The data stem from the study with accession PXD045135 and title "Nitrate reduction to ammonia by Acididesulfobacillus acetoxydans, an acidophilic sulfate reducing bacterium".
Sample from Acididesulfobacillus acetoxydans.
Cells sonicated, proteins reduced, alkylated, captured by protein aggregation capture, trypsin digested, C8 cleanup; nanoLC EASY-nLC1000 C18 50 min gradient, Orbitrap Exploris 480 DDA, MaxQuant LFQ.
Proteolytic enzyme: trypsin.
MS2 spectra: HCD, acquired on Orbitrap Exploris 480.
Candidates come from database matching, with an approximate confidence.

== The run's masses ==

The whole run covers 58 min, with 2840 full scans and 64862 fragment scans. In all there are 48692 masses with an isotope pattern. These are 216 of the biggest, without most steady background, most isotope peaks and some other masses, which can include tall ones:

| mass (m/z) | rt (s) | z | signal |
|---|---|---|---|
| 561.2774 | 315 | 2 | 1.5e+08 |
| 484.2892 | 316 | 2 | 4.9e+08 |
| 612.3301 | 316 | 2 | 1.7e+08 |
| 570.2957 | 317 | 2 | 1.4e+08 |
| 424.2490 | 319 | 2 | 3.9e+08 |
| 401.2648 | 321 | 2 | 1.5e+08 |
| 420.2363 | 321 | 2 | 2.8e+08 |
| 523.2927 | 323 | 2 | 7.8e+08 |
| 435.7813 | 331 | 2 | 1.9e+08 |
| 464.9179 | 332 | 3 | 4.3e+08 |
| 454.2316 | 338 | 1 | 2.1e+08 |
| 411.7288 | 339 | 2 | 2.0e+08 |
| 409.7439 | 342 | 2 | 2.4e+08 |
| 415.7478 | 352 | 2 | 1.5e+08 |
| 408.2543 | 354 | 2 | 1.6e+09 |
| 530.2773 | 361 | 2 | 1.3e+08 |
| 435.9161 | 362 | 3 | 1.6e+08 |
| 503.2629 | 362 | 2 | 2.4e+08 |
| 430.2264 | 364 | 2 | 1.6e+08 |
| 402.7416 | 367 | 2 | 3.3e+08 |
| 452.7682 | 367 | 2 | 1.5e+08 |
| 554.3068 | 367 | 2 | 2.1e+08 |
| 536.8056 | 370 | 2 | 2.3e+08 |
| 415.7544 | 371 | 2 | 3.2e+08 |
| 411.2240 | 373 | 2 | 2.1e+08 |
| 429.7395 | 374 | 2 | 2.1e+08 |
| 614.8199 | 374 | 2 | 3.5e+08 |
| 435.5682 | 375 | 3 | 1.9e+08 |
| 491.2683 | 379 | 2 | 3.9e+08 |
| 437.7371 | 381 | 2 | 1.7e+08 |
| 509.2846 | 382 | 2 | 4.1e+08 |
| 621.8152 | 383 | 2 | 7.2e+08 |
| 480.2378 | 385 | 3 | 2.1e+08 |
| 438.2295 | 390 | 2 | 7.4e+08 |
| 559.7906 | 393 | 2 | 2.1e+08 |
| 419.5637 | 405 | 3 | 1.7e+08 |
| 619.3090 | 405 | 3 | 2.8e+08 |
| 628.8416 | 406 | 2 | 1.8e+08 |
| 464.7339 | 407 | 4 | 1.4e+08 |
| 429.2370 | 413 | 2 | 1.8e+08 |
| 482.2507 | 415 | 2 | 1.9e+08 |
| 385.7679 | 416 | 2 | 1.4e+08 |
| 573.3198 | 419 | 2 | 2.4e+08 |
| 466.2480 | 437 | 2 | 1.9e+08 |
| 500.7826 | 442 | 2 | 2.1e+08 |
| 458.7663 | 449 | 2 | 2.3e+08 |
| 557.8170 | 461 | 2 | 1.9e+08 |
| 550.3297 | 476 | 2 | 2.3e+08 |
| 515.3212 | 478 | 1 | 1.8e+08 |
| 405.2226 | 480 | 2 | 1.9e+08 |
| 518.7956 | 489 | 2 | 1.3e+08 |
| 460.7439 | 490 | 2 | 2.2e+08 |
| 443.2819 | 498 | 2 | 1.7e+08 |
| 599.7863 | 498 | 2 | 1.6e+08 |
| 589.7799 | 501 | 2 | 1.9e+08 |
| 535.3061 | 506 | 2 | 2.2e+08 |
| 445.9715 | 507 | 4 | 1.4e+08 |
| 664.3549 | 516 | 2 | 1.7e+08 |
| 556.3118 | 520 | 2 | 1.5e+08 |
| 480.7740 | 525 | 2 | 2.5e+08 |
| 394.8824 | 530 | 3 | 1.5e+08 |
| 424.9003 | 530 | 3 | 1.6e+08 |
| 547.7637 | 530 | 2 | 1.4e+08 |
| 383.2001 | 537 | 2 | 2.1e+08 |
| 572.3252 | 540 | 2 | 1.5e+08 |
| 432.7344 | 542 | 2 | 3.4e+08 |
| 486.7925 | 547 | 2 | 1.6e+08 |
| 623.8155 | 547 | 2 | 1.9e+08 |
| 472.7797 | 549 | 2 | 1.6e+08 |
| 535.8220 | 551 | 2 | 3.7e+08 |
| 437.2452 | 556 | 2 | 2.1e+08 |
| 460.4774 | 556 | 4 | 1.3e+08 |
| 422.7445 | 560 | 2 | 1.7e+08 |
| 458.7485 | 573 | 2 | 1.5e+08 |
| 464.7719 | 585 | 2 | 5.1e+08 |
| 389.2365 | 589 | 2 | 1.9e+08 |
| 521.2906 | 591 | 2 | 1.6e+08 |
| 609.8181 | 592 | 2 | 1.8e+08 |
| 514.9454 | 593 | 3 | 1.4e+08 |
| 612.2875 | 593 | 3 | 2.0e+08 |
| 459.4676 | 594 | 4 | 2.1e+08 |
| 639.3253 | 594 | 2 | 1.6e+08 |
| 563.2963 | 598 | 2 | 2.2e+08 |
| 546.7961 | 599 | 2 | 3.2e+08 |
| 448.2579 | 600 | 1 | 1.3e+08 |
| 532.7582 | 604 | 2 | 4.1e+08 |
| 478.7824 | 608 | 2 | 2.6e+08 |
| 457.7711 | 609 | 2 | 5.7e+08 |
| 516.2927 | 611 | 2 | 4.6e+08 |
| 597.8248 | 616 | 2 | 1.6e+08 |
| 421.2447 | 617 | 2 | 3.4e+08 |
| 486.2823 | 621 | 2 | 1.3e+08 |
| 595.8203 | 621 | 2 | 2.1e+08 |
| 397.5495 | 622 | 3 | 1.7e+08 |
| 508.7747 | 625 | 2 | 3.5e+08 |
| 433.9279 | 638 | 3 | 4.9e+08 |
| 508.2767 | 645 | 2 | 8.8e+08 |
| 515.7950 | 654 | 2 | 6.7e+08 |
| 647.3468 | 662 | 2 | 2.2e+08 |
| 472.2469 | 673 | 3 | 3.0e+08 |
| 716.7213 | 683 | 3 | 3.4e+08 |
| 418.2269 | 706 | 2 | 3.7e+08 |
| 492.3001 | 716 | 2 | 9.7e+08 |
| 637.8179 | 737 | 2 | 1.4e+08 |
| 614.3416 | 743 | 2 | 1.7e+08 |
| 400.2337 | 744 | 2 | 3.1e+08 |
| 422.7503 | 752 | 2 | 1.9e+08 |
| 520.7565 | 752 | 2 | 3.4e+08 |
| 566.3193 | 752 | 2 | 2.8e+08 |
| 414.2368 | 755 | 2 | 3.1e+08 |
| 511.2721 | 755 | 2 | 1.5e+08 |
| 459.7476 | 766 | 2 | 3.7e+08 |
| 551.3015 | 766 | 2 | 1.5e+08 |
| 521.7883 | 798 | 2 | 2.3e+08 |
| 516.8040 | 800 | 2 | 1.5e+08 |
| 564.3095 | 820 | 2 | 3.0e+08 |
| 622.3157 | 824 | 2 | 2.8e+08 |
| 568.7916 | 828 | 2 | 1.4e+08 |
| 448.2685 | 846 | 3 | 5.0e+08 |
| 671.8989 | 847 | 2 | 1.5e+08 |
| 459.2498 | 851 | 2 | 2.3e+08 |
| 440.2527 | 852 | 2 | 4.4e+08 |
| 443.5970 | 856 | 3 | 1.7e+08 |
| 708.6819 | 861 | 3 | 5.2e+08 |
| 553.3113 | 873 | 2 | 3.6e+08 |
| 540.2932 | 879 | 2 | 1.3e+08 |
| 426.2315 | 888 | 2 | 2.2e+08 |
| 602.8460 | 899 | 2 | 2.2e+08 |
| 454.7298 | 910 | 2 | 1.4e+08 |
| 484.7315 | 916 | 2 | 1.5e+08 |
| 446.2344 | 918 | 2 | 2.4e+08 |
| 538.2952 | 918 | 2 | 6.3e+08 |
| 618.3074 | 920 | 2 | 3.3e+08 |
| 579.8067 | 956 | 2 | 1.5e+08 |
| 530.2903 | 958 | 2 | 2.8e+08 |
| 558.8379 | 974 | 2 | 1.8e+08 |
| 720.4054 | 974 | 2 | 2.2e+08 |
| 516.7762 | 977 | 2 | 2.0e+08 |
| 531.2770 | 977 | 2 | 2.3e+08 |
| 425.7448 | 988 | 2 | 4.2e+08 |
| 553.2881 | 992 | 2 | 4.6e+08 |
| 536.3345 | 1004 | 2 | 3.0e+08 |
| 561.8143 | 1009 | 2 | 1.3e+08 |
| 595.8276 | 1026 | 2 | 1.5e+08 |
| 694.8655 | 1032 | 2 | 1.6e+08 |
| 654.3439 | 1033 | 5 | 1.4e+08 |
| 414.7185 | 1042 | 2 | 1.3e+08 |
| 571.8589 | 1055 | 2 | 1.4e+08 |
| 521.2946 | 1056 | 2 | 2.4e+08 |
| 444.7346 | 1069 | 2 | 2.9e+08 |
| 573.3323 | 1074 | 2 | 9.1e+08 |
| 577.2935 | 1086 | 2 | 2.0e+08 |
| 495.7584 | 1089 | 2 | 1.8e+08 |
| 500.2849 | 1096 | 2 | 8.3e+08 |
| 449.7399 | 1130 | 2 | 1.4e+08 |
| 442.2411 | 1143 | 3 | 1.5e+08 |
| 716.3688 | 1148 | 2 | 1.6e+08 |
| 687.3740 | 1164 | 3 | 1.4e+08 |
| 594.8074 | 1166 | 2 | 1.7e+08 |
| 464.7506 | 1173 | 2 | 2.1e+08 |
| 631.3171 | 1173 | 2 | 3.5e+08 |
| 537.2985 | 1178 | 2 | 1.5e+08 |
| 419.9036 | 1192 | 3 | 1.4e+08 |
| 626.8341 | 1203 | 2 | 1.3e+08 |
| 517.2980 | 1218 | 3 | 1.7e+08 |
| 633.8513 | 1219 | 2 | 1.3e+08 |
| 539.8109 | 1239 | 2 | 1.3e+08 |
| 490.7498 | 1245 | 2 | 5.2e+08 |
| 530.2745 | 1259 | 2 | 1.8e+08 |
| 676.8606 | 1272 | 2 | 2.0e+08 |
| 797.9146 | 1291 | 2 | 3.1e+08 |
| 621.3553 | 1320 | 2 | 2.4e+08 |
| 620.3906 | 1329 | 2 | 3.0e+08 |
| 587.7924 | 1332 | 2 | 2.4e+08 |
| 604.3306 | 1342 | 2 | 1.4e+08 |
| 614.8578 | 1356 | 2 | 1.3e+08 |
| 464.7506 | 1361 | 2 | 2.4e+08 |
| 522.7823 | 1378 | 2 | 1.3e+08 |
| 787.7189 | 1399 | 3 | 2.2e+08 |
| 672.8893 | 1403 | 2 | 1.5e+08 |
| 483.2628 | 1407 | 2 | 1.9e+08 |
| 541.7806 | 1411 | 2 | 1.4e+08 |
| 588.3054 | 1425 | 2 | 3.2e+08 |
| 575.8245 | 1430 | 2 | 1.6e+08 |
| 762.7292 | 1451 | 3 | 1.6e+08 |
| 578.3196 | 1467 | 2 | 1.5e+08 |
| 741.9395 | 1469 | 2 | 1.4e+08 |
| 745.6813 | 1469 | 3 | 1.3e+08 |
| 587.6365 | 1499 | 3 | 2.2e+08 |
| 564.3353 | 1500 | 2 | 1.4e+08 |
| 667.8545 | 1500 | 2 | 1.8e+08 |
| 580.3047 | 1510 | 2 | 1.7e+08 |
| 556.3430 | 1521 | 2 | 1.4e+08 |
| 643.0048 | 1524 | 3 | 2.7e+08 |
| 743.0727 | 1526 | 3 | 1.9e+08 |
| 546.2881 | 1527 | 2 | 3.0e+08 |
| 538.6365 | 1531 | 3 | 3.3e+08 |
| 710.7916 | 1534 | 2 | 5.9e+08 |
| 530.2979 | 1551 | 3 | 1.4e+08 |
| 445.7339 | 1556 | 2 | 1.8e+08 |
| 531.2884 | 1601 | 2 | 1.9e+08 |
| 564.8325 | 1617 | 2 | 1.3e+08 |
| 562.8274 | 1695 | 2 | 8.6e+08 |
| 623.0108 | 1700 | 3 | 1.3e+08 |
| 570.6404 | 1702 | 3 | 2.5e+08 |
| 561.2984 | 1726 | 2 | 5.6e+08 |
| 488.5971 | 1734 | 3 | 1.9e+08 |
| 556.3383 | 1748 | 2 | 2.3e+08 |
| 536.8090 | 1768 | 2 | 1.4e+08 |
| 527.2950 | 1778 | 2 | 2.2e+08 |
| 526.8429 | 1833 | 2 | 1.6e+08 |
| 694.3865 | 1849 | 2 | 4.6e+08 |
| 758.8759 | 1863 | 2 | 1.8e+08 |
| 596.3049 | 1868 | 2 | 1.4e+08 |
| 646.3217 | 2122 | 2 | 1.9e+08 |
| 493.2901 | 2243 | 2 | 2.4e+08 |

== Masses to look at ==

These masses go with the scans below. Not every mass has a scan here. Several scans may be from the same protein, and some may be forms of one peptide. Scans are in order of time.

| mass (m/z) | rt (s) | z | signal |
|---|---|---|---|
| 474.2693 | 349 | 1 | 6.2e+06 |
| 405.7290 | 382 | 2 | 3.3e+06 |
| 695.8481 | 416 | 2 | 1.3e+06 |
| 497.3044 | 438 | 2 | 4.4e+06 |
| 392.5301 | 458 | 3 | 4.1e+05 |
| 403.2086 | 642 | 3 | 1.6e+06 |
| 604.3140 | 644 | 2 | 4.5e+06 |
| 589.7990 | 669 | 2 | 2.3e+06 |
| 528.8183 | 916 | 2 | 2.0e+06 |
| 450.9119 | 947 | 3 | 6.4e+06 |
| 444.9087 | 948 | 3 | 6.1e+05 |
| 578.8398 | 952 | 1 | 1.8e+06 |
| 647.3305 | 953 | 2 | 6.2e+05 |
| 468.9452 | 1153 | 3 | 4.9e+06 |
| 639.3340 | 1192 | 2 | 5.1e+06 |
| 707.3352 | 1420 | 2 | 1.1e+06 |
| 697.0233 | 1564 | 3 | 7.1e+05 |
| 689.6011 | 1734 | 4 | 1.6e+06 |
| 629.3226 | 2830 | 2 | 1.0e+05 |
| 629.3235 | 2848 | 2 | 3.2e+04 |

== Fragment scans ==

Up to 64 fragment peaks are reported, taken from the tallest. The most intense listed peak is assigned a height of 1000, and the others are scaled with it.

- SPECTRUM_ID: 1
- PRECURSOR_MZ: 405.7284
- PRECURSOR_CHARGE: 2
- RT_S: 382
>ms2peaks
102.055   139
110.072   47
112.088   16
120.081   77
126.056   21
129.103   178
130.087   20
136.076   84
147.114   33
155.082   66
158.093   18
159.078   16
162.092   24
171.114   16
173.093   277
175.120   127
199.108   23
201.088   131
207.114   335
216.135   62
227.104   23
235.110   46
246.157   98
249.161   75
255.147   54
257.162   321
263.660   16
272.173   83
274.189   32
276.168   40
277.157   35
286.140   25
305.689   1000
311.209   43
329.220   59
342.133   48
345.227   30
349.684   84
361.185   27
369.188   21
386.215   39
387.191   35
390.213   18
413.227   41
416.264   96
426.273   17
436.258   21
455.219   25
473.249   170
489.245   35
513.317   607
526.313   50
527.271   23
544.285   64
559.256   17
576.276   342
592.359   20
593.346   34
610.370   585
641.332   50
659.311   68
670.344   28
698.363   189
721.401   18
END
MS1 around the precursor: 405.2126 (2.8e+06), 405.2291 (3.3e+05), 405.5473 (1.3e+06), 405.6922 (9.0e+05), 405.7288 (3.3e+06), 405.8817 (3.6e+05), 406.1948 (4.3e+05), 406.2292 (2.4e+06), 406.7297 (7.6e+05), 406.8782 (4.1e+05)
Ion assignments: y1 +R 175.12 | y2 +V 274.19 | y3 +A 345.23 | y4 +A 416.26 | y5 +P 513.32 | y5^2 257.16 | y6 +P 610.37 | y6^2 305.69 | b2 +AE 201.09 | y1-NH3 158.09 | y6-NH3 593.35 | y7-H2O 721.40 | a2 173.09 | AV internal 171.11 | EP-CO internal 199.11 | EP internal 227.10 | PPAAV internal 436.26 | Imm-E 102.06 | Imm-R-NH3 112.09
Best hit: AEPPAAVR (99%)

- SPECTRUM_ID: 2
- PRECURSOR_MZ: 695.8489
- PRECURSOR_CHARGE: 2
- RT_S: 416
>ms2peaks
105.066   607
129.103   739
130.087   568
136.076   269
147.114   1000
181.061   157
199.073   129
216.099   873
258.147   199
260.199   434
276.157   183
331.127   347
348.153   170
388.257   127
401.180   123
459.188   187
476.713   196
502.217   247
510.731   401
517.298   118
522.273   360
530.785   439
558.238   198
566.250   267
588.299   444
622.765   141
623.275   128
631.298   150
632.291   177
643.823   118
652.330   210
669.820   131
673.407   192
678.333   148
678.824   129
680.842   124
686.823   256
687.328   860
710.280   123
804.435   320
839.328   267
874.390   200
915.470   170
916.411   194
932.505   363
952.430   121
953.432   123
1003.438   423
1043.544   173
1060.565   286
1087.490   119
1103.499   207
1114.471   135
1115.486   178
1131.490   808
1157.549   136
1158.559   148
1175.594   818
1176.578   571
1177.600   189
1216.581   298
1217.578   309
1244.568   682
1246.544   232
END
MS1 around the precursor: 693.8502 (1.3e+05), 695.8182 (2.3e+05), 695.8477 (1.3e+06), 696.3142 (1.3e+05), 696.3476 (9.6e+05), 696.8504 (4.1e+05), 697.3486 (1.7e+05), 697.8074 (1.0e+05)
Ion assignments: y1 +K 147.11 | y2 +I 260.20 | y3 +Q 388.26 | y4 +E 517.30 | y5 +R 673.41 | y7 +QM 932.51 | y8 +Q 1060.57 | y8^2 530.79 | y9 +D 1175.59 | y9^2 588.30 | y10^2 +Q 652.33 | b2 +SQ 216.10 | b3 +D 331.13 | b4 +Q 459.19 | b7 +QMR 874.39 | b8 +E 1003.44 | b8^2 502.22 | b9 +Q 1131.49 | b9^2 566.25 | b10 +I 1244.57 | y1-H2O 129.10 | y1-NH3 130.09 | y7-NH3 915.47 | y8-NH3 1043.54 | y8-NH3^2 522.27 | y9-NH3 1158.56 | b2-NH3 199.07 | b9-NH3 1114.47 | a9 1103.50 | a10 1216.58 | p-NH3^2 687.33 | a10 iso1 1217.58
Best hit: SQDQQMREQIK (99%)

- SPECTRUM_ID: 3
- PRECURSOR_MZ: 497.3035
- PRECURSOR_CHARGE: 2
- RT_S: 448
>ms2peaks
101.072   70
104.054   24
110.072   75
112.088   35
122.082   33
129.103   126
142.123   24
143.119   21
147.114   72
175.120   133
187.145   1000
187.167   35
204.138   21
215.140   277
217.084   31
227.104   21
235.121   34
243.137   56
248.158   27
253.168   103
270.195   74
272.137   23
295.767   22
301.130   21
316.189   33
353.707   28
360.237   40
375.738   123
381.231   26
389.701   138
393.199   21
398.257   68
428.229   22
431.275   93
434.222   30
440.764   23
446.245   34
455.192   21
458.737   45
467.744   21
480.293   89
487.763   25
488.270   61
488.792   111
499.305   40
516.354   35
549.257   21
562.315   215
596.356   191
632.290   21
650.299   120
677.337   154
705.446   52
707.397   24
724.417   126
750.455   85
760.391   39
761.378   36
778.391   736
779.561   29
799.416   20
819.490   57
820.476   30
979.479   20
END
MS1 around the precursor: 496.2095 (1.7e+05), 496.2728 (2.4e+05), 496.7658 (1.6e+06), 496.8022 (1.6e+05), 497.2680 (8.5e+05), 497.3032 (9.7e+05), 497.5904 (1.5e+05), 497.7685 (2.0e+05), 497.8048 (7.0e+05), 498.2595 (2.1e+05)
Ion assignments: y1 +R 175.12 | y4 +PLN 499.31 | y5 +P 596.36 | y6 +Q 724.42 | y7^2 +R 440.76 | b2 +LR 270.20 | b3 +Q 398.26 | b4^2 +P 248.16 | b6 +PL 705.45 | b7 +N 819.49 | y2-NH3 272.14 | y6-NH3 707.40 | b2-NH3 253.17 | b3-NH3 381.23 | p-NH3^2 488.79 | Imm-Q 101.07 | Imm-R-NH3 112.09
Best hit: LRQPPLNR (99%)
Likely interfering peptide: TITDMAGRK, charge 2, m/z 496.76; its peaks: y1 147.11 | b2 215.14 | b3 316.19 | y3 360.24 | y4 431.28 | y5 562.32 | y7 778.39

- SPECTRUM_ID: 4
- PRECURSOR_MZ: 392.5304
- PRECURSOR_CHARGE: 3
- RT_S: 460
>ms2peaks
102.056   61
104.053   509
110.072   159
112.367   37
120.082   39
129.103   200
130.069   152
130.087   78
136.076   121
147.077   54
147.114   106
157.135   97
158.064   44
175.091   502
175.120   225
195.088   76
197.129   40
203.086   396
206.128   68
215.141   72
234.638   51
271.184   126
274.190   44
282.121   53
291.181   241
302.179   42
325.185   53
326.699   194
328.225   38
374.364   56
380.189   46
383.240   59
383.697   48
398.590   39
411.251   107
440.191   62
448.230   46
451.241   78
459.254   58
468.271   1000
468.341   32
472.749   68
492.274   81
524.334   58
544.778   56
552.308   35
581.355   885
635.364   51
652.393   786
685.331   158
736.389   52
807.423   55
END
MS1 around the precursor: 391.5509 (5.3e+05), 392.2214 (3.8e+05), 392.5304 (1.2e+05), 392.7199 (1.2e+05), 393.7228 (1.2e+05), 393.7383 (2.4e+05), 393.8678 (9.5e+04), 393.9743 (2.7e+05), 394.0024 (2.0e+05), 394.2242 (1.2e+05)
Ion assignments: y1 +K 147.11 | y4 +EYL 552.31 | y5^2 +P 325.19 | y6 +S 736.39 | y7 +A 807.42 | y8^2 +H 472.75 | y10^2 +SG 544.78 | b5 440.19 | y1-H2O 129.10 | y1-NH3 130.09 | a2 147.08 | Imm-E 102.06 | Imm-H 110.07 | Imm-Y 136.08
Best hit: SSGHASPEYLK (90%)
Likely interfering peptide: MAIGHVR, charge 2, m/z 392.22; its peaks: y1 175.12 | b2 203.09 | y2 274.19 | y3 411.25 | y4 468.27 | y5 581.36 | y6 652.39

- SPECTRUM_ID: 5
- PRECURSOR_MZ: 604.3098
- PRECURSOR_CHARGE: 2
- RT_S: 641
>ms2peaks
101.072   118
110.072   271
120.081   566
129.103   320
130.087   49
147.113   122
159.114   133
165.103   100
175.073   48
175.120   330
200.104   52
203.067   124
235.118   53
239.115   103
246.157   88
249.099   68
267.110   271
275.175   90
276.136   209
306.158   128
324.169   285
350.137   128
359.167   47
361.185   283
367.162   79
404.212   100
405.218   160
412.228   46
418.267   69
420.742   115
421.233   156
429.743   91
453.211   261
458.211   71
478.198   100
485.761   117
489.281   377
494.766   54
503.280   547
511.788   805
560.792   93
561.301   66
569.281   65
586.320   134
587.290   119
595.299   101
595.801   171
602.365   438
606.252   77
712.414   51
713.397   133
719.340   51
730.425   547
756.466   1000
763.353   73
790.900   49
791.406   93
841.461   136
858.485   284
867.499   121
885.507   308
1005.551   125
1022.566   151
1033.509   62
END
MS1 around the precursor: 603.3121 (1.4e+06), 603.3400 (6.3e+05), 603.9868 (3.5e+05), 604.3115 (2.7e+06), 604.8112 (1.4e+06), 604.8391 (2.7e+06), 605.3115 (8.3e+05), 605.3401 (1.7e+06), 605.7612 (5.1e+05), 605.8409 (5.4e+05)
Ion assignments: y1 +R 175.12 | y3 +AD 361.19 | y4 +K 489.28 | y5 +L 602.37 | y6 +Q 730.43 | y7 +Q 858.49 | y7^2 429.74 | y8 +F 1005.55 | y8^2 503.28 | y9^2 +D 560.79 | b2 +SD 203.07 | b3 +F 350.14 | b4 +Q 478.20 | b5 +Q 606.25 | b6 +L 719.34 | b9 +KAD 1033.51 | y6-H2O 712.41 | y6-NH3 713.40 | y7-NH3 841.46 | y7-H2O^2 420.74 | y7-NH3^2 421.23 | y8-NH3^2 494.77 | a2 175.07 | p-H2O^2 595.30 | p-NH3^2 595.80 | FQ internal 276.14 | Imm-Q 101.07 | Imm-F 120.08
Best hit: SDFQQLKADR (99%)
Likely interfering peptide: SVHEPLQTGLK, charge 2, m/z 604.84; its peaks: y1 147.11 | b3 324.17 | y4 418.27 | b4 453.21 | y7 756.47 | b7 791.41 | y8 885.51 | y9 1022.57

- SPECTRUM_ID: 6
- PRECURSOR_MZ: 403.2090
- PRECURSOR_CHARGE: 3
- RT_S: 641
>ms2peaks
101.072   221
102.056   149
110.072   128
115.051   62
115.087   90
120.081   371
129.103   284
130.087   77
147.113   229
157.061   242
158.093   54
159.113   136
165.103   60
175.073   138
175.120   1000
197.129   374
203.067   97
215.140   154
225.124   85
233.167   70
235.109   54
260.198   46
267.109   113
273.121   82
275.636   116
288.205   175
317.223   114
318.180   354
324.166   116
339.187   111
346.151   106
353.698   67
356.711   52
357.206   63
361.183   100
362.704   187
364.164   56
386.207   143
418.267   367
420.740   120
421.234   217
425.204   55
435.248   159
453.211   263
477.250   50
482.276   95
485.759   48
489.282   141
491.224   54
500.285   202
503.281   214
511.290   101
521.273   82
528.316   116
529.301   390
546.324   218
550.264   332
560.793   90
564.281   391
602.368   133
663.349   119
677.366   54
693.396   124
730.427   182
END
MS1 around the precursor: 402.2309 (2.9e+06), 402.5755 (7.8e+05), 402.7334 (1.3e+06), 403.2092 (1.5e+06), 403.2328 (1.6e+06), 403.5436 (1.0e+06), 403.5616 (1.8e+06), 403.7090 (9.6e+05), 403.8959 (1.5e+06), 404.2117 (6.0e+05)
Same neutral mass as scan 5, in a different charge state and at about the same time. Recurring here: that scan's b2, y1, y3, y4, y5, y6, y8^2 and y9^2.
Ion assignments: y1 +R 175.12 | y3 +AD 361.18 | y4 +K 489.28 | y5 +L 602.37 | y6 +Q 730.43 | y8^2 +FQ 503.28 | y9^2 +D 560.79 | b2 +SD 203.07 | y1-NH3 158.09 | y2-NH3 273.12 | y6-H2O^2 356.71 | y6-NH3^2 357.21 | y7-H2O^2 420.74 | y7-NH3^2 421.23 | a2 175.07 | Imm-Q 101.07 | Imm-F 120.08
Best hit: SDFQQLKADR (99%)
Likely interfering peptide: SVHEPLQTGLK, charge 3, m/z 403.56; its peaks: y1 147.11 | y2 260.20 | b3 324.17 | y4 418.27 | b4 453.21 | y5 546.32 | b5 550.26 | b6 663.35

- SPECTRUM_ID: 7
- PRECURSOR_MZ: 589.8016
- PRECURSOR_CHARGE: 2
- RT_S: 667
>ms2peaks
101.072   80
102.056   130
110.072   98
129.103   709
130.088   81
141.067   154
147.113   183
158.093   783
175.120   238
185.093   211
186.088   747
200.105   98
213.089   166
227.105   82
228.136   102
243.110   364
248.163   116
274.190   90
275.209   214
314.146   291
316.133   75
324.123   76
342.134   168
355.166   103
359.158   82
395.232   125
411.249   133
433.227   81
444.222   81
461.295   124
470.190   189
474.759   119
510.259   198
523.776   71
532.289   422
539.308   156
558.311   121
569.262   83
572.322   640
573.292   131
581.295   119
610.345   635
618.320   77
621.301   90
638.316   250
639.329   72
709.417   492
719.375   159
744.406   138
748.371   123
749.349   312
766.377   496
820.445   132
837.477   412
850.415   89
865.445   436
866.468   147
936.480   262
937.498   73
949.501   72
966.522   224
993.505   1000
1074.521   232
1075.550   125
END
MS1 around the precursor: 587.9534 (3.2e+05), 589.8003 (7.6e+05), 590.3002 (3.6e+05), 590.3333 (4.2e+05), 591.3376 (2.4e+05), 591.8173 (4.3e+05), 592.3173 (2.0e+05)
Ion assignments: y1 +K 147.11 | y2 +T 248.16 | y3 +F 395.23 | y4 +D 510.26 | y5 +Q 638.32 | y6 +Q 766.38 | y7 +V 865.45 | y7^2 433.23 | y8 +A 936.48 | y9 +G 993.51 | b2 +NA 186.09 | b3 +G 243.11 | b4 +A 314.15 | y1-H2O 129.10 | y1-NH3 130.09 | y6-H2O 748.37 | y6-NH3 749.35 | a2 158.09 | AGA internal 200.11 | VQ internal 228.14 | Imm-Q 101.07
Best hit: NAGAVQQDFTK (90%)

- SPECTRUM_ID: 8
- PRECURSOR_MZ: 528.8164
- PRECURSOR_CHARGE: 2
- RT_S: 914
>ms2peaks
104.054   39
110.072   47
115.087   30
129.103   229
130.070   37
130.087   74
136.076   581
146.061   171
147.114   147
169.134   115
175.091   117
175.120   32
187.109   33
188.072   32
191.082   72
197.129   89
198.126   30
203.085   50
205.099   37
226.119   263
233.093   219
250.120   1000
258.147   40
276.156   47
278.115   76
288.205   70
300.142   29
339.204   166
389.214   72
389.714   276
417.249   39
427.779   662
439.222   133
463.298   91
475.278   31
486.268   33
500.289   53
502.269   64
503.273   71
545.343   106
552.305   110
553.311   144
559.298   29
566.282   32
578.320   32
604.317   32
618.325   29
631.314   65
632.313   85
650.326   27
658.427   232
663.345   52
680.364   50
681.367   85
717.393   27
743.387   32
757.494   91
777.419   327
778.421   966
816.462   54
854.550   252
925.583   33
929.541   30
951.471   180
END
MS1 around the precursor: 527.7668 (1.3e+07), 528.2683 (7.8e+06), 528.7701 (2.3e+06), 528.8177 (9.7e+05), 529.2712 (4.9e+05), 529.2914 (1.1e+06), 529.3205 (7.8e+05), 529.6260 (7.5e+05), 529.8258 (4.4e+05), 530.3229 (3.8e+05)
Ion assignments: y1 +R 175.12 | y2 +L 288.21 | y3 +E 417.25 | y4 +K 545.34 | y5 +I 658.43 | y6 +V 757.49 | y7 +P 854.55 | y7^2 427.78 | y8 +A 925.58 | y8^2 463.30 | b2 +MA 203.09 | b3 +P 300.14 | a2 175.09 | Imm-M 104.05
Best hit: MAPVIKELR (99%)
Likely interfering peptide: NYPQIYEK, charge 2, m/z 527.77; its peaks: y1 147.11 | y2 276.16 | b2 278.12 | y3 439.22 | y4 552.31 | y5 680.36 | y6 777.42

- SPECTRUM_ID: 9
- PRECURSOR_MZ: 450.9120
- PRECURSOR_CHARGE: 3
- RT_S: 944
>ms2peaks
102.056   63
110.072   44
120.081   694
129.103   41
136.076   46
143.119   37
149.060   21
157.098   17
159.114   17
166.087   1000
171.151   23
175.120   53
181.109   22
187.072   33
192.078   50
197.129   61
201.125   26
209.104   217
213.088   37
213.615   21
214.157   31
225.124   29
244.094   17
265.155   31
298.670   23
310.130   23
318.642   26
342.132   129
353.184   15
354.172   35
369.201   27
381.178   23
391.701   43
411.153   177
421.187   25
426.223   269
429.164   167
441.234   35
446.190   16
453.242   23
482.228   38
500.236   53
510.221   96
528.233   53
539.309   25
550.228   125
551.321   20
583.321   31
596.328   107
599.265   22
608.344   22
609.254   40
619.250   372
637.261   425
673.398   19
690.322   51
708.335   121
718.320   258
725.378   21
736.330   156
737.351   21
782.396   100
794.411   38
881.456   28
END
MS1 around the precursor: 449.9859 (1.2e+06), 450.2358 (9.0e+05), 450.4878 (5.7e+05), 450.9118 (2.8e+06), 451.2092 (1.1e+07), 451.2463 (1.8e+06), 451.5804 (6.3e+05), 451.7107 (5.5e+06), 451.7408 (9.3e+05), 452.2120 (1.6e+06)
Ion assignments: y1 +R 175.12 | y3 +GH 369.20 | y4 +G 426.22 | y4^2 213.62 | y5 +I 539.31 | y6 +G 596.33 | y6^2 298.67 | y7 +E 725.38 | y8 +G 782.40 | y8^2 391.70 | y9 +V 881.46 | y9^2 441.23 | b2-NH3 225.12 | b3-H2O 353.18 | b3-NH3 354.17 | b4-NH3 453.24 | b5-H2O 551.32 | b6-H2O 608.34 | b8-H2O 794.41 | a2 214.16 | Imm-E 102.06 | Imm-H 110.07
Best hit: QLEVVGEGIGGHR (99%)
Likely interfering peptide: AHPDESVF, charge 2, m/z 451.21; its peaks: y1 166.09 | b2 209.10 | y2 265.16 | b4 421.19 | b5 550.23 | b6 637.26 | b7 736.33

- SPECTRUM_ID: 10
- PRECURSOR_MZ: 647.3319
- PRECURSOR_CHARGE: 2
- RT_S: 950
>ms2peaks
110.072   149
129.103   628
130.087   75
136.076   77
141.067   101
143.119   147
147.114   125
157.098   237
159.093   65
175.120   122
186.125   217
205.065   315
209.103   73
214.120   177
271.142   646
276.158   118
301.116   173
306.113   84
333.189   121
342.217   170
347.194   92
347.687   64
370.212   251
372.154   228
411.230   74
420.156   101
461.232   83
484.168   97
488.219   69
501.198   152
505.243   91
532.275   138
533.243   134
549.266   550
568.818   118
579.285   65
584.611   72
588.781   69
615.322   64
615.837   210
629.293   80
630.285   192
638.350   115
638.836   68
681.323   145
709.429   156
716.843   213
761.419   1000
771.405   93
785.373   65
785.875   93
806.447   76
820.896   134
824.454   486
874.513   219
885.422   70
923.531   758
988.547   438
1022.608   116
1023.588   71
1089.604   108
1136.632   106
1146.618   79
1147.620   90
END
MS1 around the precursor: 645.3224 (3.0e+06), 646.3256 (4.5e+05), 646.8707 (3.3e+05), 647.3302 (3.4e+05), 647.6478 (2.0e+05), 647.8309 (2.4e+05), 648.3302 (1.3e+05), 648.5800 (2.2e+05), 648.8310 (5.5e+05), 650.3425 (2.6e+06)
Ion assignments: y1 +R 175.12 | y3 +GT 333.19 | y5 +SE 549.27 | y7 +LV 761.42 | y9 +NI 988.55 | y10 +T 1089.60 | y11 +G 1146.62 | b2 +M(+15.99)G 205.07 | b3 +T 306.11 | b4 +N 420.16 | b5 +I 533.24 | b2-CH4SO 141.07 | a5 505.24 | y11 iso1 1147.62
Best hit: M(+15.99)GTNILVSEGTR (99%)

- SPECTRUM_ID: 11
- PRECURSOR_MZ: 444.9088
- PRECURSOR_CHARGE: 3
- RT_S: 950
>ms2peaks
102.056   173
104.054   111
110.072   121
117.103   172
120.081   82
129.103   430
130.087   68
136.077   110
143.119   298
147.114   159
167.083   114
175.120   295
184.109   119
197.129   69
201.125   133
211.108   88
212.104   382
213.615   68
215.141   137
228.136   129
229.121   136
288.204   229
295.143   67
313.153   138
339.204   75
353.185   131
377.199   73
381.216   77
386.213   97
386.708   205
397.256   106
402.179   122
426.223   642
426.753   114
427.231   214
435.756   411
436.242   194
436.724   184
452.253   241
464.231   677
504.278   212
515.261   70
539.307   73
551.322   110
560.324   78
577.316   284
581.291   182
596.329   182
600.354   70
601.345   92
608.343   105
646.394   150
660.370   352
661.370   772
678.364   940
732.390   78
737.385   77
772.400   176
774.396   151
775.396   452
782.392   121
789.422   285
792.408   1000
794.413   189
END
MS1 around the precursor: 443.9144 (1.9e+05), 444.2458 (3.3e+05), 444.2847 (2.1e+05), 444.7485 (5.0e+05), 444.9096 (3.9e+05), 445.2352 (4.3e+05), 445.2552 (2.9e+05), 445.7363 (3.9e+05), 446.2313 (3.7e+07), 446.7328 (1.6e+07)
Relative to scan 9, this peptide measures about 18.01 Da lighter. Recurring here: that scan's y1, y4, y4^2, y5, y6 and y8.
Ion assignments: y1 +R 175.12 | y4 +GGH 426.22 | y4^2 213.62 | y5 +I 539.31 | y6 +G 596.33 | y8 +GE 782.39 | b3 +QLE(-18.01) 353.19 | b4 +V 452.25 | b5 +V 551.32 | b6 +G 608.34 | b7 +E 737.39 | b8 +G 794.41 | Imm-E 102.06 | Imm-H 110.07
Best hit: QLE(-18.01)VVGEGIGGHR (80%) or none of these (20%)

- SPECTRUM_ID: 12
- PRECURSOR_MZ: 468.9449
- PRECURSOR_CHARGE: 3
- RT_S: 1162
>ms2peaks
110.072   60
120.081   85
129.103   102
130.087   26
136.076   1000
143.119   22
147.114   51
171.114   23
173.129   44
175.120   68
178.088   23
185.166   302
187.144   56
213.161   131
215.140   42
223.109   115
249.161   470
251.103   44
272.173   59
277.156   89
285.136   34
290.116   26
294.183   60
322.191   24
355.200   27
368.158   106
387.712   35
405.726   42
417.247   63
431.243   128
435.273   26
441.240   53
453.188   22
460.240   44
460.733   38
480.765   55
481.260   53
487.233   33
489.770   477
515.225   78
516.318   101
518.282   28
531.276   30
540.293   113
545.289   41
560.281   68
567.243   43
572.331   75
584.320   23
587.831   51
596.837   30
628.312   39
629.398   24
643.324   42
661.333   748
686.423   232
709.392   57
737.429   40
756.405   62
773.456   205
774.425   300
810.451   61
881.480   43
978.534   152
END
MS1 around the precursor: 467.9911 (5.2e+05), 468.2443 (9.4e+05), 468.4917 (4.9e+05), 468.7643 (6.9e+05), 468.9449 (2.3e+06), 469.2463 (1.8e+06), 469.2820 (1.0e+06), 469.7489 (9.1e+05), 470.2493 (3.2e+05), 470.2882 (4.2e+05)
Ion assignments: y1 +R 175.12 | y2 +F 322.19 | y3 +L 435.27 | y4 +H 572.33 | y5 +H 709.39 | y5^2 355.20 | y6 +T 810.45 | y6^2 405.73 | y7 +A 881.48 | y7^2 441.24 | y8 +P 978.53 | y8^2 489.77 | y9^2 +T 540.29 | y10^2 +L 596.84 | b2 +LV 213.16 | b8^2 417.25 | y8-H2O^2 480.77 | y8-NH3^2 481.26 | y10-H2O^2 587.83 | a2 185.17 | Imm-H 110.07 | Imm-F 120.08
Best hit: LVLTPATHHLFR (99%)

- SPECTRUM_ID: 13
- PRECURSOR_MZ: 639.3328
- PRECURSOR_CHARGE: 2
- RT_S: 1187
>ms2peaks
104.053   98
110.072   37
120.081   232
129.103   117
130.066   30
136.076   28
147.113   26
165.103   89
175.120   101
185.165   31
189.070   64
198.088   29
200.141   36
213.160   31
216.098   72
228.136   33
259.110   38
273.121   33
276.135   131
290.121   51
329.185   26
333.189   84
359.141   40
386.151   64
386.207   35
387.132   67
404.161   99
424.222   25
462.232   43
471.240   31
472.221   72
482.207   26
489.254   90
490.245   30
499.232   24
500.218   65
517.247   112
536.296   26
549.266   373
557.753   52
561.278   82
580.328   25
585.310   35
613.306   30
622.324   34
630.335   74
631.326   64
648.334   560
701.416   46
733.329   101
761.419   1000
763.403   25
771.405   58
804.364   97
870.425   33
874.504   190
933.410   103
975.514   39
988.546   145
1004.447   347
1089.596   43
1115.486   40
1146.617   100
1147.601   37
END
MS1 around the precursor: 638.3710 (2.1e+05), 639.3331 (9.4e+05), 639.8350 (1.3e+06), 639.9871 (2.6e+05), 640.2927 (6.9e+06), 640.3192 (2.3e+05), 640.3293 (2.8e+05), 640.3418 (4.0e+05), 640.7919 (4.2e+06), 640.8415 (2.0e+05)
Relative to scan 10, this peptide measures about 16.00 Da lighter. Shared peaks include scan 10's y1, y3, y5, y7, y9, y10 and y11. Shifted by that mass: scan 10's b2 to 189.07, b3 to 290.12, b4 to 404.16, b5 to 517.25.
Ion assignments: y1 +R 175.12 | y3 +GT 333.19 | y4 +E 462.23 | y5 +S 549.27 | y6 +V 648.33 | y7 +L 761.42 | y8 +I 874.50 | y9 +N 988.55 | y10 +T 1089.60 | y11 +G 1146.62 | b2 +MG 189.07 | b3 +T 290.12 | b4 +N 404.16 | b5 +I 517.25 | b6 +L 630.34 | y10-H2O^2 536.30 | b4-H2O 386.15 | b4-NH3 387.13 | b5-H2O 499.23 | b5-NH3 500.22 | b6-NH3 613.31 | a5 489.25 | LV-CO internal 185.17 | TN-H2O internal 198.09 | NI-CO internal 200.14 | LV internal 213.16 | TN internal 216.10 | NI internal 228.14 | GTN internal 273.12 | TNI internal 329.19 | GTNI internal 386.21 | Imm-M 104.05
Best hit: MGTNILVSEGTR (99%)
Likely interfering peptide: FQAEAGDWAER, charge 2, m/z 640.29; its peaks: b2 276.14 | y4 561.28 | y6 733.33 | y7 804.36 | y8 933.41 | y9 1004.45

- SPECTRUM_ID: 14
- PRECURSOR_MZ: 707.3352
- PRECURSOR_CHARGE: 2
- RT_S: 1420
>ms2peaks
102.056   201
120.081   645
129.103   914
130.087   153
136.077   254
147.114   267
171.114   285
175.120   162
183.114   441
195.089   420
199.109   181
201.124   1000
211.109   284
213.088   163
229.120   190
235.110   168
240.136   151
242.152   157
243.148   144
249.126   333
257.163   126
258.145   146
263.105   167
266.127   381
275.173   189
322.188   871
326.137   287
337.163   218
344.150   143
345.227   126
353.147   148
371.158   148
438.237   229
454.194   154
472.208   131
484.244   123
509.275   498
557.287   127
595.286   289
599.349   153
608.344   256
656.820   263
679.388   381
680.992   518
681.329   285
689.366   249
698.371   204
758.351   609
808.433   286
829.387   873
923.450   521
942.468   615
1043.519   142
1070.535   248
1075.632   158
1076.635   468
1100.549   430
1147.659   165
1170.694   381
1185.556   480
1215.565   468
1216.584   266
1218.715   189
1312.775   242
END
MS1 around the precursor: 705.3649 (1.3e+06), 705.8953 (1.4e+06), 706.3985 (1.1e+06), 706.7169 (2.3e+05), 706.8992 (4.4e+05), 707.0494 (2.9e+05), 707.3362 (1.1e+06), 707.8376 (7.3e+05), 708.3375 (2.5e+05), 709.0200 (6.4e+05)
Ion assignments: y1 +R 175.12 | y2 +F 322.19 | y5 +TGD 595.29 | y6 +Y 758.35 | y7 +A 829.39 | y8 +L 942.47 | y9 +T 1043.52 | y10 +G 1100.55 | y11 +D 1215.57 | y12^2 +P 656.82 | b2 +TP 199.11 | b4 +DG 371.16 | b5 +T 472.21 | b4-H2O 353.15 | b5-H2O 454.19 | a2 171.11 | PDGTL internal 484.24 | Imm-F 120.08 | Imm-Y 136.08
Best hit: TPDGTLAYTGDFR (90%)
Likely interfering peptide: EVDFDEAVAYQK, charge 2, m/z 707.33; its peaks: y1 147.11 | b2 229.12 | y2 275.17 | b3 344.15 | y3 438.24 | y4 509.28 | y5 608.34 | y8 923.45

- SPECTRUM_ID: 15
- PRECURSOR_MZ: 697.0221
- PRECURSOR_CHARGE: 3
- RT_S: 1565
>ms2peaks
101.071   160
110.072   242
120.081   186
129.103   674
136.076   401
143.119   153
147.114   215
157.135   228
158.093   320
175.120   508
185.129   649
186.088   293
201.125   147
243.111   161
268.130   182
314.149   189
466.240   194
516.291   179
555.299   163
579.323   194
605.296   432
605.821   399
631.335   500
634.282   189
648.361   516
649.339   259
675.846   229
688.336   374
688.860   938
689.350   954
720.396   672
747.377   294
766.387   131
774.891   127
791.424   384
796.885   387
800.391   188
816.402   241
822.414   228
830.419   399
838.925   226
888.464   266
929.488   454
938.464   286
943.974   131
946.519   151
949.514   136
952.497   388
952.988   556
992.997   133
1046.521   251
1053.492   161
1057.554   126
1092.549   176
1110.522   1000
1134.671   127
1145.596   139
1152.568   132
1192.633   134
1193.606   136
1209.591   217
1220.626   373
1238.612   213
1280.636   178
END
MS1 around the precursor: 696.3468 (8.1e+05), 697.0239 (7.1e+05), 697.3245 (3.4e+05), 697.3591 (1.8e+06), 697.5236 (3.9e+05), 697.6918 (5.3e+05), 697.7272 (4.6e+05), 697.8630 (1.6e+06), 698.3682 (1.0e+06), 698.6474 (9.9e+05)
Against scan 7, this peptide measures about 910.46 Da heavier. Shared peaks include scan 7's b2, b3 and b4. Shifted by that mass, divided by the ion's charge: scan 7's y7^2 to 888.46 (y15^2 here).
Ion assignments: y1 +R 175.12 | y4 +LNN 516.29 | y6 +GD 688.34 | y7 +Q 816.40 | y8 +L 929.49 | y13^2 774.89 | y14^2 +Q 838.93 | y15^2 +V 888.46 | y17^2 +GA 952.50 | b2 +NA 186.09 | b3 +G 243.11 | b4 +A 314.15 | y13-NH3^2 766.39 | y14-NH3^2 830.42 | y17-NH3^2 943.97 | a2 158.09 | Imm-Q 101.07 | Imm-F 120.08
Best hit: NAGAVQQDFTKLQGDLNNR (99%)
Likely interfering peptide: IAVGDM(+15.99)APDFTLK, charge 2, m/z 697.36; its peaks: y1 147.11 | b2 185.13 | y6 720.40 | y8 938.46 | y9 1053.49 | y10 1110.52 | y11 1209.59

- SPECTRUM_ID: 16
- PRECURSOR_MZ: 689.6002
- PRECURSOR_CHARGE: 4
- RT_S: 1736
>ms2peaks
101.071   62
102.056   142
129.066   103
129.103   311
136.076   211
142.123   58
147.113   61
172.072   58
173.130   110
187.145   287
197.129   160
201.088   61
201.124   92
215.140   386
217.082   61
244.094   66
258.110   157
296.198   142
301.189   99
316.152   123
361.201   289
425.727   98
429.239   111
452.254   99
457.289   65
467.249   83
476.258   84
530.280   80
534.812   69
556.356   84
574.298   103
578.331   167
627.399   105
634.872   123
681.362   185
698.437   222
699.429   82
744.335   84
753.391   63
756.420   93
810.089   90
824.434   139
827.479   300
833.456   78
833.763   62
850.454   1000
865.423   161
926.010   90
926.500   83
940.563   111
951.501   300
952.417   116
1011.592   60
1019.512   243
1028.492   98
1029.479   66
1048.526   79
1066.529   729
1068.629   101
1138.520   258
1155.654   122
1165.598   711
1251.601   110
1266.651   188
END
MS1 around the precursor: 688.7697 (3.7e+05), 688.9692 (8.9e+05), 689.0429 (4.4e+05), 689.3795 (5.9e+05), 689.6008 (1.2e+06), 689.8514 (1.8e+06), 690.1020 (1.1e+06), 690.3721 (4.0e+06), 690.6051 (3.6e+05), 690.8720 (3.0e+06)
Ion assignments: y1 +K 147.11 | y3 +PG 301.19 | y4 +R 457.29 | y5 +V 556.36 | y6 +A 627.40 | y7 +A 698.44 | y8 +E 827.48 | y9 +I 940.56 | y10 +A 1011.59 | y11 +G 1068.63 | y11^2 534.81 | y12 +S 1155.65 | y12^2 578.33 | y13^2 +L 634.87 | y15^2 +NE 756.42 | y22^2 1165.60 | b2 +AG 129.07 | b3 +E 258.11 | b9 865.42 | b10 +Y 1028.49 | b14^2 744.34 | b20^2 1029.48 | y1-H2O 129.10 | a2 101.07 | Imm-E 102.06 | Imm-Y 136.08
Best hit: AGEAPRPDAYSENELSGAIEAAVRPGK (99%)
Likely interfering peptide: ITVDTPAMVSAFK, charge 2, m/z 690.37; its peaks: b2 215.14 | b4 429.24 | y4 452.25 | y8 850.45 | y9 951.50 | y10 1066.53 | y12 1266.65

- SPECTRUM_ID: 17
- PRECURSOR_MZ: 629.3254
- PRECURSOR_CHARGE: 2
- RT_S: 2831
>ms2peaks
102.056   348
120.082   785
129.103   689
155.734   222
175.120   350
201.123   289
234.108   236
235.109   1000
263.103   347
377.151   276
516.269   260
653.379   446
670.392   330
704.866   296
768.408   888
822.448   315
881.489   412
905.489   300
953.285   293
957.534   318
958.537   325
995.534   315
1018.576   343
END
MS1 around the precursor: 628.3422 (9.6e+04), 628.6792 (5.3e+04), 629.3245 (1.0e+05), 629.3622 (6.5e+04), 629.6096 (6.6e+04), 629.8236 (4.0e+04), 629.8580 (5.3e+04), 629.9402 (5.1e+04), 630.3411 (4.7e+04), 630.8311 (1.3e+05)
Ion assignments: y1 +R 175.12 | y5 653.38 | y6 +D 768.41 | y7 +L 881.49 | y8 +N 995.53 | b2 +DF 263.10 | b3 +N 377.15 | a2 235.11 | Imm-F 120.08
Best hit: DFNLDLFFAR (90%)

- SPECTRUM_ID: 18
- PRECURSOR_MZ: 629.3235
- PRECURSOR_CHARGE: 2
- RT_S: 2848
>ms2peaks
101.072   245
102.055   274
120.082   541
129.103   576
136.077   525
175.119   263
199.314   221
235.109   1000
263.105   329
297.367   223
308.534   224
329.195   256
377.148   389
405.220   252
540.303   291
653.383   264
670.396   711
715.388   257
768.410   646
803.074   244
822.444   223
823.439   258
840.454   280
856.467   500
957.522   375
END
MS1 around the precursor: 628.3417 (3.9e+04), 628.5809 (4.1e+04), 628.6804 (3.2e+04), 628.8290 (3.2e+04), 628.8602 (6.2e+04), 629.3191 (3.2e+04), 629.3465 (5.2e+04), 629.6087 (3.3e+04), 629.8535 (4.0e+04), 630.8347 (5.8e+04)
The same precursor as scan 17 and at about the same time. The peaks in common include scan 17's b2, b3, y1, y5 and y6.
Ion assignments: y1 +R 175.12 | y5 653.38 | y6 +D 768.41 | b2 +DF 263.11 | b3 +N 377.15 | a2 235.11 | Imm-F 120.08
Best hit: DFNLDLFFAR (99%)

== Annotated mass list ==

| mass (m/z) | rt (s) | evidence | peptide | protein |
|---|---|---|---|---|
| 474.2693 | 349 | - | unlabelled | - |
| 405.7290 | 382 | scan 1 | AEPPAAVR | DUF4115 domain-containing protein (A0A8S0W8S8) |
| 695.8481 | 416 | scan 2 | SQDQQMREQIK | Uncharacterized protein (A0A8S0WM92) |
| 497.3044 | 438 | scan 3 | LRQPPLNR | DUF4115 domain-containing protein (A0A8S0W8S8) |
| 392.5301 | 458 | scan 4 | SSGHASPEYLK | Beta-lactamase superfamily domain protein (A0A8S0X7D2) |
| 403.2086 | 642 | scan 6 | SDFQQLKADR | Uncharacterized protein (A0A8S0WM92) |
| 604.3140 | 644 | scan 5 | SDFQQLKADR | Uncharacterized protein (A0A8S0WM92) |
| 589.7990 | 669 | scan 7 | NAGAVQQDFTK | Uncharacterized protein (A0A8S0WM92) |
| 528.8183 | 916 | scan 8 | MAPVIKELR | UDP-N-acetylglucosamine 2-epimerase (non-hydrolyzing) (A0A8S0XAE5) |
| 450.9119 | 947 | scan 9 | QLEVVGEGIGGHR | Beta-lactamase superfamily domain protein (A0A8S0X7D2) |
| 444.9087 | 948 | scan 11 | QLE(-18.01)VVGEGIGGHR (uncertain) | Beta-lactamase superfamily domain protein (A0A8S0X7D2), if the peptide is right |
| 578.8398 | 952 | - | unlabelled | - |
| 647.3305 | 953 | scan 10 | M(+15.99)GTNILVSEGTR | Beta-lactamase superfamily domain protein (A0A8S0X7D2) |
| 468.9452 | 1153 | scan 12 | LVLTPATHHLFR | Beta-lactamase superfamily domain protein (A0A8S0X7D2) |
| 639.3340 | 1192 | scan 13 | MGTNILVSEGTR | Beta-lactamase superfamily domain protein (A0A8S0X7D2) |
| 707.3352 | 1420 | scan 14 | TPDGTLAYTGDFR | Beta-lactamase superfamily domain protein (A0A8S0X7D2) |
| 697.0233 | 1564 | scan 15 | NAGAVQQDFTKLQGDLNNR | Uncharacterized protein (A0A8S0WM92) |
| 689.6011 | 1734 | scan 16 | AGEAPRPDAYSENELSGAIEAAVRPGK | Beta-lactamase superfamily domain protein (A0A8S0X7D2) |
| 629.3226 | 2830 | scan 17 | DFNLDLFFAR | Beta-lactamase superfamily domain protein (A0A8S0X7D2) |
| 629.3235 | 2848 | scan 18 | DFNLDLFFAR | Beta-lactamase superfamily domain protein (A0A8S0X7D2) |

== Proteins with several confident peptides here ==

- Scans 1 and 3: 2 peptides of DUF4115 domain-containing protein (DEACI_2583, A0A8S0W8S8). These scans cover residues 120-127 and 174-181 of its 196 residues.
- Scans 2, 5, 6, 7 and 15: 4 peptides of Uncharacterized protein (DEACI_1047, A0A8S0WM92). These scans cover residues 58-68, 97-106 and 110-128 of its 259 residues.
- Scans 4, 9, 10, 12, 13, 14, 16, 17 and 18: 7 peptides of Beta-lactamase superfamily domain protein (DEACI_4043, A0A8S0X7D2). These scans cover residues 117-129, 166-178, 197-235, 263-274 and 370-390 of its 434 residues. Scan 11 may belong here too.